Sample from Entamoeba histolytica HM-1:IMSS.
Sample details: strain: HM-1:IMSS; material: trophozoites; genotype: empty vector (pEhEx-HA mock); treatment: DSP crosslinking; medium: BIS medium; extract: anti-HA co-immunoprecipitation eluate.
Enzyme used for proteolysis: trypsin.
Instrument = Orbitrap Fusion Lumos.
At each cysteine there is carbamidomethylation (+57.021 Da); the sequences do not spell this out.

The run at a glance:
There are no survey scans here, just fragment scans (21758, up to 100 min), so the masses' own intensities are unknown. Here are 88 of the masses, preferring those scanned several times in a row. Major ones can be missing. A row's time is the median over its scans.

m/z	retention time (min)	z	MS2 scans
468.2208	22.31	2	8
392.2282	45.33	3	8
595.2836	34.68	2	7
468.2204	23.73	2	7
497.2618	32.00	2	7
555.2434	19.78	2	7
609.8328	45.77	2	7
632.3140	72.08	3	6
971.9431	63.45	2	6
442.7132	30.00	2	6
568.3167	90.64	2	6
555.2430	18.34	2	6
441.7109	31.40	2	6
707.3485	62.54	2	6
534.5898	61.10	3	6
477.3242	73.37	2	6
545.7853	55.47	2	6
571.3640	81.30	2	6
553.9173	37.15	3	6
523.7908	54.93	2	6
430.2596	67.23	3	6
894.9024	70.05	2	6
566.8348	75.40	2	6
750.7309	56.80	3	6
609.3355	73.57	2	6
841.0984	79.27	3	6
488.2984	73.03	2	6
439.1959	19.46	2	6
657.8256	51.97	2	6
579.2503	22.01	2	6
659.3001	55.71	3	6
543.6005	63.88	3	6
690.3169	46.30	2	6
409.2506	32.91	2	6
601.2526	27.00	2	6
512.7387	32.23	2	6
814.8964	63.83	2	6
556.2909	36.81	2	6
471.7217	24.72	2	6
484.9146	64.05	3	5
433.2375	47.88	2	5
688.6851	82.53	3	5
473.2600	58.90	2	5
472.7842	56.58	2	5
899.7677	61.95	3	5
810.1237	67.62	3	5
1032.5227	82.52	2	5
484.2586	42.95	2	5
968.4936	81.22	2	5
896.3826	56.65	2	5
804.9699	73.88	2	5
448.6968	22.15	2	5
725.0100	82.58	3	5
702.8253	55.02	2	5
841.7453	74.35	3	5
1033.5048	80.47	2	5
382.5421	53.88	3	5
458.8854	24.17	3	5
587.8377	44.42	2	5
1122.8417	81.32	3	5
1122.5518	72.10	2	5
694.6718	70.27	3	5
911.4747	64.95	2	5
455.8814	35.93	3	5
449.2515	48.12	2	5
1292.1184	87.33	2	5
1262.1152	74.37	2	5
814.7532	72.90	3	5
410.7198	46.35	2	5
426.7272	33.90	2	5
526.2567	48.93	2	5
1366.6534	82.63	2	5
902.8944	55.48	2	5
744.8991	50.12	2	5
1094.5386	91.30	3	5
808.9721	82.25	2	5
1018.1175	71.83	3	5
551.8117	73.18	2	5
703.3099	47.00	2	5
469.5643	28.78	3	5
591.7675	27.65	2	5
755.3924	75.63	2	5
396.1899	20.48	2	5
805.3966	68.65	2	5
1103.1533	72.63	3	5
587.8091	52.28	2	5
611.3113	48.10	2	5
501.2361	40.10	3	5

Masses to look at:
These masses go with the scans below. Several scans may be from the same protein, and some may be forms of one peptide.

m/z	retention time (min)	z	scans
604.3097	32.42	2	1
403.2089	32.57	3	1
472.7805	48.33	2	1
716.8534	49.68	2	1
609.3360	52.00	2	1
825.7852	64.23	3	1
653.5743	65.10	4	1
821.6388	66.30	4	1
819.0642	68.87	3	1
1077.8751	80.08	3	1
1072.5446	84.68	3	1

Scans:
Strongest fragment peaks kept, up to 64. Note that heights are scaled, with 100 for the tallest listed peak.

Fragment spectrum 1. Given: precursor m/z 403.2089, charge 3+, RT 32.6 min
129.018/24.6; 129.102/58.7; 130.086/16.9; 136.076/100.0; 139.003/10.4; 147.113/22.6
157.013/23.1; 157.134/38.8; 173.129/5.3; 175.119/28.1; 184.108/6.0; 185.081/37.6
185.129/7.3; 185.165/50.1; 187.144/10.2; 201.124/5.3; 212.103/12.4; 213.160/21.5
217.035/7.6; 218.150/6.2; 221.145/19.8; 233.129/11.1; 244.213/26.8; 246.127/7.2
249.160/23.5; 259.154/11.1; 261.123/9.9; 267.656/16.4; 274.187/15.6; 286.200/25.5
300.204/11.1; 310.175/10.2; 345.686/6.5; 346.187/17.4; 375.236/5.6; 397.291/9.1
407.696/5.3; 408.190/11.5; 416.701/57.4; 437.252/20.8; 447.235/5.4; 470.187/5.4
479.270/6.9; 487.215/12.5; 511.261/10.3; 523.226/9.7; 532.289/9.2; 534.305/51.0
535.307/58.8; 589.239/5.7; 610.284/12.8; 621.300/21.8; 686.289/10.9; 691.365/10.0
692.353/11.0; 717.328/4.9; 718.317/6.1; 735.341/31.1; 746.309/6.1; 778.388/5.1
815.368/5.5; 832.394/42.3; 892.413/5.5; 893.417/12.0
Assigned peaks:
m/z 129.102: y1-H2O
m/z 130.086: y1-NH3
m/z 136.076: imm Y
m/z 147.113: y1
m/z 185.165: a2
m/z 213.160: b2
m/z 310.175: y2
m/z 407.696: y7-H2O++
m/z 408.190: y7-NH3++
m/z 416.701: y7++
m/z 447.235: y3
m/z 523.226: int(PNSSH)
m/z 621.300: y5
m/z 686.289: int(PNSSHY)
m/z 717.328: y6-H2O
m/z 718.317: y6-NH3
m/z 735.341: y6
m/z 815.368: y7-NH3
m/z 832.394: y7
Possible peptides:
- VLYPNSSHYK (prob. 99%)

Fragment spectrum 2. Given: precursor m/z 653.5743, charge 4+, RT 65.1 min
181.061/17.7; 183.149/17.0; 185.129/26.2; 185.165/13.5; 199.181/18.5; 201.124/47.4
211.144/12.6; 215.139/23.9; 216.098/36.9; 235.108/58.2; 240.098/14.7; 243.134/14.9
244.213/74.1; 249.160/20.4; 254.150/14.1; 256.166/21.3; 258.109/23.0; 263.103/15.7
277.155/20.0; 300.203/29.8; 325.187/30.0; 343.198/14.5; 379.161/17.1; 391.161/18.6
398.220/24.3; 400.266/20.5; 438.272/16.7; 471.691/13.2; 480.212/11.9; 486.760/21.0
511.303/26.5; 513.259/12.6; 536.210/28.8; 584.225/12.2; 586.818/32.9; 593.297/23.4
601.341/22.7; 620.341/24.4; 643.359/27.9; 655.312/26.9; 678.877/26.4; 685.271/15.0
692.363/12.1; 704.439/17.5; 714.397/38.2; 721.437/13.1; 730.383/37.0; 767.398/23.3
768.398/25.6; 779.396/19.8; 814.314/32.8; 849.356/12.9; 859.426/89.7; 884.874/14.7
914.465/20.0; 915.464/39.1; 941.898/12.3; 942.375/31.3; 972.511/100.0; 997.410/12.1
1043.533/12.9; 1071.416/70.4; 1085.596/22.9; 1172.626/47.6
Assigned peaks:
m/z 185.129: int(IA)
m/z 201.124: int(LS)
m/z 215.139: int(EI-CO)
m/z 240.098: int(EQ-H2O)
m/z 243.134: int(EI)
m/z 256.166: int(IAA)
m/z 258.109: int(EQ)
m/z 343.198: int(AALS)
m/z 400.266: y3
m/z 471.691: b8++
m/z 486.760: y8++
m/z 536.210: b9++
m/z 584.225: b5
m/z 586.818: y10++
m/z 601.341: y5
m/z 643.359: y11++
m/z 678.877: y12++
m/z 685.271: b6
m/z 714.397: y13++
m/z 730.383: y6
m/z 814.314: b7
m/z 859.426: y7
m/z 942.375: b8
m/z 972.511: y8
m/z 1071.416: b9
m/z 1085.596: y9
m/z 1172.626: y10
Possible peptides:
- TAHNCTEQEIAALSIIEESNPKR (prob. 99%)

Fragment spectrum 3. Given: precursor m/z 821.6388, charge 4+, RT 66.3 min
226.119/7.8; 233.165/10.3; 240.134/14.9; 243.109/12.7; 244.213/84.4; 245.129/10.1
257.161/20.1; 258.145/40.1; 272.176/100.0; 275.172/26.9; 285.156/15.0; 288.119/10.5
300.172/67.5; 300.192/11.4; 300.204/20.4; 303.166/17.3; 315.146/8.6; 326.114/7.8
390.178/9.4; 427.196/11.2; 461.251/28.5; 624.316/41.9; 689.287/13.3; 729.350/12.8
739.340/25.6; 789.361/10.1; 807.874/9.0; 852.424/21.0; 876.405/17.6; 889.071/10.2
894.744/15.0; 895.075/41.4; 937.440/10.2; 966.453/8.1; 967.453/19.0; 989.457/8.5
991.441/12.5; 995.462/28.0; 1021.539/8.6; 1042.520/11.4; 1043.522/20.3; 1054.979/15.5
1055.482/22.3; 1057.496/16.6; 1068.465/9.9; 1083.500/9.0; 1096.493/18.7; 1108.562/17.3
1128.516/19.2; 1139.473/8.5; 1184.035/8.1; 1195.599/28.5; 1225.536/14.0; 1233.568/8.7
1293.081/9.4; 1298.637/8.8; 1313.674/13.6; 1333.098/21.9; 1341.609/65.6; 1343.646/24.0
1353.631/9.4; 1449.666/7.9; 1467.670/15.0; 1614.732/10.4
Assigned peaks:
m/z 243.109: int(NQ)
m/z 257.161: y2-H2O
m/z 258.145: y2-NH3
m/z 272.176: a2
m/z 275.172: y2
m/z 285.156: int(SSK-H2O)
m/z 300.172: b2
m/z 303.166: int(SSK)
m/z 315.146: int(WQ)
m/z 390.178: int(NQF)
m/z 427.196: int(PSNQ)
m/z 461.251: y3
m/z 624.316: y4
m/z 689.287: int(PSNQFD)
m/z 739.340: y5
m/z 807.874: y12++
m/z 852.424: y6
m/z 876.405: y13++
m/z 894.744: y21+++
m/z 895.075: y21+++ isotope
m/z 937.440: y22+++
m/z 966.453: y23+++
m/z 967.453: y7
m/z 995.462: y24+++
m/z 1054.979: y16++
m/z 1055.482: y16++ isotope
m/z 1057.496: y25+++
m/z 1096.493: y8
m/z 1128.516: y17++
m/z 1184.035: y18-NH3++
m/z 1225.536: y9
m/z 1293.081: y20++
m/z 1333.098: y21-NH3++
m/z 1341.609: y21++
m/z 1353.631: y10
m/z 1449.666: y11-H2O
m/z 1467.670: y11
m/z 1614.732: y12
Possible peptides:
- LWSSKPSNQFDLEHFNKEEDIDYWQK (prob. 99%)

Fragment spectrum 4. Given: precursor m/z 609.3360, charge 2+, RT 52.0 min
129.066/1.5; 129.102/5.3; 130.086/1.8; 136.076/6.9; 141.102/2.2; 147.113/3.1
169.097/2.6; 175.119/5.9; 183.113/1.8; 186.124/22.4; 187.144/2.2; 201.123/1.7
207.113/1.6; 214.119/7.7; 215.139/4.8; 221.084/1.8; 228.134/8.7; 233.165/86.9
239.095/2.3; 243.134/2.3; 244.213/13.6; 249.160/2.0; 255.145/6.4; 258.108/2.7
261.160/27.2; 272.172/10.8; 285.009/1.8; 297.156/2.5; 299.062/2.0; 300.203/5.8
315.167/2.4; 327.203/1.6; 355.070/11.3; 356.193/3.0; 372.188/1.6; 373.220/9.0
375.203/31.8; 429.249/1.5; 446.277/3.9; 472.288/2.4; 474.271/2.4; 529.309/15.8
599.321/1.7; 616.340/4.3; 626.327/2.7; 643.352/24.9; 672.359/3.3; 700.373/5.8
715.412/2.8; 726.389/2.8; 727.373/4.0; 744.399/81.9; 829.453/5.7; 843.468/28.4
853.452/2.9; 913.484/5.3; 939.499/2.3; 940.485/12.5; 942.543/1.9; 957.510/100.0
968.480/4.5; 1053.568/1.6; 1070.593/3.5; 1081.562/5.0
Assigned peaks:
m/z 175.119: y1
m/z 183.113: int(VT-H2O)
m/z 186.124: int(NV-CO)
m/z 201.123: int(VT)
m/z 214.119: int(NV)
m/z 228.134: int(IN)
m/z 233.165: a2
m/z 255.145: y2-NH3
m/z 261.160: b2
m/z 272.172: y2
m/z 297.156: int(NVT-H2O)
m/z 315.167: int(NVT)
m/z 327.203: int(INV)
m/z 356.193: y3-NH3
m/z 372.188: int(VTNG)
m/z 373.220: y3
m/z 375.203: b3
m/z 446.277: a4
m/z 472.288: y4
m/z 474.271: b4
m/z 529.309: y5
m/z 626.327: y6-NH3
m/z 643.352: y6
m/z 726.389: y7-H2O
m/z 727.373: y7-NH3
m/z 744.399: y7
m/z 843.468: y8
m/z 939.499: y9-H2O
m/z 940.485: y9-NH3
m/z 957.510: y9
m/z 1053.568: y10-NH3
m/z 1070.593: y10
Possible peptides:
- FINVTNGVTPR (prob. 99%)

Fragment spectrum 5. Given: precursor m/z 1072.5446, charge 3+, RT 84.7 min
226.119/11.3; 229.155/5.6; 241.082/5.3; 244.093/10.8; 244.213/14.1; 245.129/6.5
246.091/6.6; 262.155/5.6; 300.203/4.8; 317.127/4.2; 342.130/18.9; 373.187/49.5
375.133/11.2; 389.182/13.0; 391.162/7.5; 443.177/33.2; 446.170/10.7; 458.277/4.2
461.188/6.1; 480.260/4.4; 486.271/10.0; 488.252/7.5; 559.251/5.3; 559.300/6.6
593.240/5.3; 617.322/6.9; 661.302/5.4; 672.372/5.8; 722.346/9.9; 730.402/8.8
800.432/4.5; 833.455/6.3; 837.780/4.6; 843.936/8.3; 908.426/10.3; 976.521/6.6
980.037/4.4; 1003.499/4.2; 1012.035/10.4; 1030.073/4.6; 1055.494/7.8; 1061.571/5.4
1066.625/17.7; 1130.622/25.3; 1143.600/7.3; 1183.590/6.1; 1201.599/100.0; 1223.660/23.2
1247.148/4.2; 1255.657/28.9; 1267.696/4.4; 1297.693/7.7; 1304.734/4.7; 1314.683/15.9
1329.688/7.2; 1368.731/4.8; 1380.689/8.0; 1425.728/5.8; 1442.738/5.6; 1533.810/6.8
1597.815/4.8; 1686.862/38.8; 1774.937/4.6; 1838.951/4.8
Assigned peaks:
m/z 559.251: b5
m/z 833.455: y7
m/z 976.521: y17++
m/z 980.037: y18-CH4SO++
m/z 1012.035: y18++
m/z 1061.571: y19++
m/z 1066.625: y10-CH4SO
m/z 1130.622: y10
m/z 1183.590: b21-NH3++
m/z 1223.660: y22-CH4SO++
m/z 1247.148: y22-NH3++
m/z 1255.657: y22++
m/z 1267.696: y11
m/z 1304.734: y12-CH4SO
m/z 1368.731: y12
m/z 1533.810: y14-CH4SO
m/z 1597.815: y14
m/z 1774.937: y16-CH4SO
m/z 1838.951: y16
Possible peptides:
- IAMNEFPQYVAIQLNDTHPTVGVLELM(ox)R (prob. 90%)

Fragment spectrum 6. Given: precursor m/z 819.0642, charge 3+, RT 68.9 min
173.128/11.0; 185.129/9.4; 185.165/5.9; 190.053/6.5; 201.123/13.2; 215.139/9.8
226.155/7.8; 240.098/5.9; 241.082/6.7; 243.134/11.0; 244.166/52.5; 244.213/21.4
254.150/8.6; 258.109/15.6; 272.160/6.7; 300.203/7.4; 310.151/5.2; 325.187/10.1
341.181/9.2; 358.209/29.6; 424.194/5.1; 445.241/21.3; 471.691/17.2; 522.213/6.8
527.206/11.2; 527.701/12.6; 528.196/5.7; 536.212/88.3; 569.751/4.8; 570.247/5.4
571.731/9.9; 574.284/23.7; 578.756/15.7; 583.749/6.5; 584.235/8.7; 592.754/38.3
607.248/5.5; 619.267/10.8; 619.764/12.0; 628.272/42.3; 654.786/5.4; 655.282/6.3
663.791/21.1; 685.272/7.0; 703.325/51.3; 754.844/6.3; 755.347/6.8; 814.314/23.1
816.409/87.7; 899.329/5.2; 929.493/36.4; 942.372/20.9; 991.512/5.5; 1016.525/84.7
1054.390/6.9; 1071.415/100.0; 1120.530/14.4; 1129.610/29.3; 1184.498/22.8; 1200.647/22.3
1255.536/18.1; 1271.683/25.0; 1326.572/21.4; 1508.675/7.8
Relative to scan 2, the neutral mass is about 156.10 Da lighter. The peaks in common include that scan's b6, b7, b8, b8++, b9 and b9++. Moved by the same mass: scan 2's y3 to 244.166 (y2 here), y5 to 445.241 (y4 here), y6 to 574.284 (y5 here), y7 to 703.325 (y6 here), y8 to 816.409 (y7 here).
Assigned peaks:
m/z 173.128: int(LS-CO)
m/z 185.129: int(IA)
m/z 201.123: int(LS)
m/z 215.139: int(EI-CO)
m/z 226.155: y2-H2O
m/z 240.098: int(EQ-H2O)
m/z 243.134: int(EI)
m/z 244.166: y2
m/z 254.150: int(ALS-H2O)
m/z 258.109: int(EQ)
m/z 272.160: int(ALS)
m/z 310.151: b3
m/z 341.181: y3-NH3
m/z 358.209: y3
m/z 424.194: b4
m/z 445.241: y4
m/z 471.691: b8++
m/z 527.206: b9-H2O++
m/z 527.701: b9-NH3++
m/z 536.212: b9++
m/z 574.284: y5
m/z 583.749: b10-H2O++
m/z 592.754: b10++
m/z 619.267: b11-H2O++
m/z 619.764: b11-NH3++
m/z 628.272: b11++
m/z 654.786: b12-H2O++
m/z 655.282: b12-NH3++
m/z 663.791: b12++
m/z 685.272: b6
m/z 703.325: y6
m/z 754.844: b14-H2O++
m/z 755.347: b14-H2O++ isotope
m/z 814.314: b7
m/z 816.409: y7
m/z 929.493: y8
m/z 942.372: b8
m/z 1016.525: y9
m/z 1054.390: b9-NH3
m/z 1071.415: b9
m/z 1129.610: y10
m/z 1184.498: b10
m/z 1200.647: y11
m/z 1255.536: b11
m/z 1271.683: y12
m/z 1326.572: b12
m/z 1508.675: b14-H2O
Possible peptides:
- TAHNCTEQEIAALSIIEESNPK (prob. 99%)

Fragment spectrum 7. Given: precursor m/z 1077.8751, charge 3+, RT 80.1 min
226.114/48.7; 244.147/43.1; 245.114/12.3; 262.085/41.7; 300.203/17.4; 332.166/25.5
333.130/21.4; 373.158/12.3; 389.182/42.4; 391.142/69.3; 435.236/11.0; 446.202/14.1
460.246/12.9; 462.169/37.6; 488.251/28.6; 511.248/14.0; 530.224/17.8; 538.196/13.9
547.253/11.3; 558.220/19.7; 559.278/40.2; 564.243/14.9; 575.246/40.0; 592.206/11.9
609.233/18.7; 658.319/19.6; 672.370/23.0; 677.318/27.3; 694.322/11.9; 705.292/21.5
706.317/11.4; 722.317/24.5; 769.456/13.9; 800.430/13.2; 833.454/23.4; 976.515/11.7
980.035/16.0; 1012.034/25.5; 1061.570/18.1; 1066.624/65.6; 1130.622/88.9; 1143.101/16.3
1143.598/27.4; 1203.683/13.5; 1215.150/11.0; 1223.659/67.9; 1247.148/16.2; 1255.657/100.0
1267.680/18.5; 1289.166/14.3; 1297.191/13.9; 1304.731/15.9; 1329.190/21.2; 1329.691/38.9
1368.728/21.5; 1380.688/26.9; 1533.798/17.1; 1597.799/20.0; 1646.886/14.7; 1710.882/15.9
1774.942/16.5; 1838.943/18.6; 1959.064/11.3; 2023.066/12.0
Against scan 5, this peptide measures about 15.99 Da heavier. Recurring here: scan 5's y11, y12, y14, y16, y17++, y18++, y19++ and y22++. Shifted by that mass: scan 5's b5 to 575.246.
Assigned peaks:
m/z 332.166: b3
m/z 389.182: int(PQY)
m/z 435.236: y3
m/z 446.202: b4
m/z 488.251: int(PQYV)
m/z 511.248: b5-CH4SO
m/z 538.196: int(M(ox)NEF)
m/z 547.253: y4-NH3
m/z 558.220: b5-NH3
m/z 575.246: b5
m/z 658.319: b6-CH4SO
m/z 672.370: int(PQYVAI)
m/z 694.322: a6
m/z 705.292: b6-NH3
m/z 722.317: b6
m/z 769.456: y7-CH4SO
m/z 833.454: y7
m/z 976.515: y17++
m/z 980.035: y18-CH4SO++
m/z 1012.034: y18++
m/z 1061.570: y19++
m/z 1066.624: y10-CH4SO
m/z 1130.622: y10
m/z 1143.101: y20++
m/z 1143.598: y20++ isotope
m/z 1203.683: y11-CH4SO
m/z 1223.659: y22-CH4SO++
m/z 1247.148: y22-NH3++
m/z 1255.657: y22++
m/z 1267.680: y11
m/z 1297.191: y23-CH4SO++
m/z 1304.731: y12-CH4SO
m/z 1329.190: y23++
m/z 1329.691: y23++ isotope
m/z 1368.728: y12
m/z 1533.798: y14-CH4SO
m/z 1597.799: y14
m/z 1646.886: y15-CH4SO
m/z 1710.882: y15
m/z 1774.942: y16-CH4SO
m/z 1838.943: y16
m/z 1959.064: y18-CH4SO
m/z 2023.066: y18
Possible peptides:
- IAM(ox)NEFPQYVAIQLNDTHPTVGVLELM(ox)R (prob. 99%)

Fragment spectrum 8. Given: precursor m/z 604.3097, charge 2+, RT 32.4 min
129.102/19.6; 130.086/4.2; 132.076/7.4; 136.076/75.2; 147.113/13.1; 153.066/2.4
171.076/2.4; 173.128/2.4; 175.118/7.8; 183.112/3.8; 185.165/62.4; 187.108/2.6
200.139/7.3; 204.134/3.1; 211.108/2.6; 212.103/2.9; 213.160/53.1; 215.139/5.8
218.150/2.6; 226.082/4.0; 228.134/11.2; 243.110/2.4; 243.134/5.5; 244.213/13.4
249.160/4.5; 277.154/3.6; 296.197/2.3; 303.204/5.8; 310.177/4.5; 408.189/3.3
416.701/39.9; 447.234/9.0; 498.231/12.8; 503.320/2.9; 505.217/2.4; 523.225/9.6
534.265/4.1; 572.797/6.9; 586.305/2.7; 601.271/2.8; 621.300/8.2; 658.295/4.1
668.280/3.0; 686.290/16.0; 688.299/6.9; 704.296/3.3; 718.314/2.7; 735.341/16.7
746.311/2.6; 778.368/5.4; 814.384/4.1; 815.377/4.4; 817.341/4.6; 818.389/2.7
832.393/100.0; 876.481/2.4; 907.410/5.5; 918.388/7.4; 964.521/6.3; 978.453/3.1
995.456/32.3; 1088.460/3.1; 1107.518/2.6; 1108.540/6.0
The same neutral mass as scan 1, at another charge and at about the same time. Recurring here: scan 1's b2, y1, y2, y3, y5, y6, y7 and y7++.
Assigned peaks:
m/z 129.102: y1-H2O
m/z 130.086: y1-NH3
m/z 136.076: imm Y
m/z 147.113: y1
m/z 185.165: a2
m/z 212.103: int(PN)
m/z 213.160: b2
m/z 249.160: int(LY-CO)
m/z 277.154: int(LY)
m/z 310.177: y2
m/z 408.189: y7-NH3++
m/z 416.701: y7++
m/z 447.234: y3
m/z 498.231: y8++
m/z 523.225: int(PNSSH)
m/z 534.265: y4
m/z 621.300: y5
m/z 686.290: int(PNSSHY)
m/z 718.314: y6-NH3
m/z 735.341: y6
m/z 814.384: y7-H2O
m/z 832.393: y7
m/z 995.456: y8
m/z 1108.540: y9
Possible peptides:
- VLYPNSSHYK (prob. 99%)

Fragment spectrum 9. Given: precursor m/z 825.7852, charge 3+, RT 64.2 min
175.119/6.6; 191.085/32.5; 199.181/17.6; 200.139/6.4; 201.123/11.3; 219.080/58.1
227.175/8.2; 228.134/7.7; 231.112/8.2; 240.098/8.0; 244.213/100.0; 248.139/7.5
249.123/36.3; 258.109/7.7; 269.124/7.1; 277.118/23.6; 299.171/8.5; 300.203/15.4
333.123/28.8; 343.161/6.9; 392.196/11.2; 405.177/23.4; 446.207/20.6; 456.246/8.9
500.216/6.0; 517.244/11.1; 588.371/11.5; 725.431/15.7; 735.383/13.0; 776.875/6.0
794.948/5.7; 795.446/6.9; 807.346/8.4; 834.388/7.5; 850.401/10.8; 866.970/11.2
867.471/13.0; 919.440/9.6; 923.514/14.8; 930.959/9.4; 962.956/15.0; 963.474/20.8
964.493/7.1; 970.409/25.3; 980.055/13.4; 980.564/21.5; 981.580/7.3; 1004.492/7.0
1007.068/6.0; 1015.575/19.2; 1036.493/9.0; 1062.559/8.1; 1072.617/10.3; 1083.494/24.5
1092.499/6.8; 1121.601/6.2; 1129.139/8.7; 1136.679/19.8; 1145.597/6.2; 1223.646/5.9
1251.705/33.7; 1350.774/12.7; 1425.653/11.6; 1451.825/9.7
Assigned peaks:
m/z 191.085: a2
m/z 219.080: b2
m/z 228.134: int(GVA)
m/z 269.124: b3-CH4SO
m/z 299.171: int(ANL)
m/z 333.123: b3
m/z 343.161: int(N(deam)GVA)
m/z 446.207: b4
m/z 500.216: b5-NH3
m/z 517.244: b5
m/z 588.371: y5
m/z 725.431: y6
m/z 794.948: y15++
m/z 795.446: y15++ isotope
m/z 866.970: y17++
m/z 867.471: y17++ isotope
m/z 923.514: y18++
m/z 980.055: y19++
m/z 980.564: y19++ isotope
m/z 1007.068: y20-NH3++
m/z 1015.575: y20++
m/z 1129.139: y22++
m/z 1136.679: y11
m/z 1251.705: y12
m/z 1350.774: y13
m/z 1451.825: y14
Possible peptides:
- M(ox)ANLAIIGSHTVN(deam)GVAAIHSQIIK (prob. 98%)

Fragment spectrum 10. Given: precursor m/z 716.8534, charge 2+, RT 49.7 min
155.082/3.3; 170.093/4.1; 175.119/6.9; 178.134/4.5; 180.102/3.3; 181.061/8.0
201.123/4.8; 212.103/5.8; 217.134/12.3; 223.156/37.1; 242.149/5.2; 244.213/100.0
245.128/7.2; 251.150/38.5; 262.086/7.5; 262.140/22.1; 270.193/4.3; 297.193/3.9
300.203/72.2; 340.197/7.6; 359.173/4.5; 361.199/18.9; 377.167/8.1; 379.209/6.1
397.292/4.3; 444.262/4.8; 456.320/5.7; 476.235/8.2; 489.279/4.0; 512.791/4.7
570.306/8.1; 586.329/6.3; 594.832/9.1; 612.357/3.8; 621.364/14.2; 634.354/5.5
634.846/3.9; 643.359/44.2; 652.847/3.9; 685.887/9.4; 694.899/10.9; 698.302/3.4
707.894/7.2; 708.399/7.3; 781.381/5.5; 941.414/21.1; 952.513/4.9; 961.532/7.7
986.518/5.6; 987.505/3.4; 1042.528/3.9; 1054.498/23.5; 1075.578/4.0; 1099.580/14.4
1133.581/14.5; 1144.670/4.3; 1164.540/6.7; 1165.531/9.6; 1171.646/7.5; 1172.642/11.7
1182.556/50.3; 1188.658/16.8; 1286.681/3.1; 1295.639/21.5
Assigned peaks:
m/z 175.119: y1
m/z 223.156: a2
m/z 251.150: b2
m/z 361.199: b3-H2O
m/z 379.209: b3
m/z 489.279: y4
m/z 781.381: y6
m/z 941.414: y7
m/z 1054.498: y8
m/z 1164.540: y9-H2O
m/z 1165.531: y9-NH3
m/z 1182.556: y9
m/z 1295.639: y10
Possible peptides:
- HLQICYEINSR (prob. 99%)

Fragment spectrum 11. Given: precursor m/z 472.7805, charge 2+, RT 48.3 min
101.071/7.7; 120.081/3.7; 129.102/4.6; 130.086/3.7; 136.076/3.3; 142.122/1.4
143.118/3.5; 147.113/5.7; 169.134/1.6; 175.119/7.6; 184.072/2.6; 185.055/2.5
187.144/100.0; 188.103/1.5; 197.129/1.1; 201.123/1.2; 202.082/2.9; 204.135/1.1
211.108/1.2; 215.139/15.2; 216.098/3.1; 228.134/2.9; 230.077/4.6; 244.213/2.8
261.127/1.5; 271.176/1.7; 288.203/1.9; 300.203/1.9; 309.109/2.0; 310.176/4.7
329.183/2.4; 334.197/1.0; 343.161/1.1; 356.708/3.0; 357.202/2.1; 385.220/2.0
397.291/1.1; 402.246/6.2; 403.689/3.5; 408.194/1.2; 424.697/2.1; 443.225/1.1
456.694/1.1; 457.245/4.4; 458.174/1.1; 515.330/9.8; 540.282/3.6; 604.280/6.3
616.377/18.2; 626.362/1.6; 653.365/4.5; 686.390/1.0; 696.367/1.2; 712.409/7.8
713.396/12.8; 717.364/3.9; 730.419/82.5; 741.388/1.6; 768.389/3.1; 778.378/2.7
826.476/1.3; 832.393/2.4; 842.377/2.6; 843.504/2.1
Assigned peaks:
m/z 175.119: y1
m/z 187.144: a2
m/z 188.103: int(NT-CO)
m/z 197.129: b2-H2O
m/z 215.139: b2
m/z 216.098: int(NT)
m/z 228.134: int(LN)
m/z 271.176: y2-NH3
m/z 288.203: y2
m/z 329.183: b3
m/z 356.708: y6-H2O++
m/z 357.202: y6-NH3++
m/z 385.220: y3-NH3
m/z 402.246: y3
m/z 443.225: int(NTLN)
m/z 515.330: y4
m/z 616.377: y5
m/z 712.409: y6-H2O
m/z 713.396: y6-NH3
m/z 730.419: y6
m/z 826.476: y7-NH3
m/z 843.504: y7
Possible peptides:
- TLNTLNLR (prob. 99%)
Apparently also in the isolation window: NDLM(ox)FYK, charge 2, m/z 473.72; its peaks: y1 147.113, b2 230.077, y2 310.176, b3 343.161, y3 457.245, y4 604.280, y5 717.364, y6 832.393

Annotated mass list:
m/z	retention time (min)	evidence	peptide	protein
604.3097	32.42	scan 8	VLYPNSSHYK	Alpha-1,4 glucan phosphorylase (C4LWJ2)
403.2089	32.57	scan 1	VLYPNSSHYK	Alpha-1,4 glucan phosphorylase (C4LWJ2)
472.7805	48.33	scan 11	TLNTLNLR	Alpha-1,4 glucan phosphorylase (C4LWJ2)
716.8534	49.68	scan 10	HLQICYEINSR	Alpha-1,4 glucan phosphorylase (C4LWJ2)
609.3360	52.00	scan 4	FINVTNGVTPR	Alpha-1,4 glucan phosphorylase (C4LWJ2)
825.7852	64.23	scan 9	M(ox)ANLAIIGSHTVN(deam)GVAAIHSQIIK	Alpha-1,4 glucan phosphorylase (C4LWJ2)
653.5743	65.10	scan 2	TAHNCTEQEIAALSIIEESNPKR	Alpha-1,4 glucan phosphorylase (C4LWJ2)
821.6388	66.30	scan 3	LWSSKPSNQFDLEHFNKEEDIDYWQK	Alpha-1,4 glucan phosphorylase (C4LWJ2)
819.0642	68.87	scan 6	TAHNCTEQEIAALSIIEESNPK	Alpha-1,4 glucan phosphorylase (C4LWJ2)
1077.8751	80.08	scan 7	IAM(ox)NEFPQYVAIQLNDTHPTVGVLELM(ox)R	Alpha-1,4 glucan phosphorylase (C4LWJ2)
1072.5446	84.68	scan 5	IAMNEFPQYVAIQLNDTHPTVGVLELM(ox)R	Alpha-1,4 glucan phosphorylase (C4LWJ2)

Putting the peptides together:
- Scans 1, 2, 3, 4, 5, 6, 7, 8, 9, 10 and 11: 9 peptides of Alpha-1,4 glucan phosphorylase (EHI_096830, C4LWJ2). These scans cover residues 272-305, 318-327, 356-383, 431-441, 448-470, 473-496 and 511-521 of its 884 residues.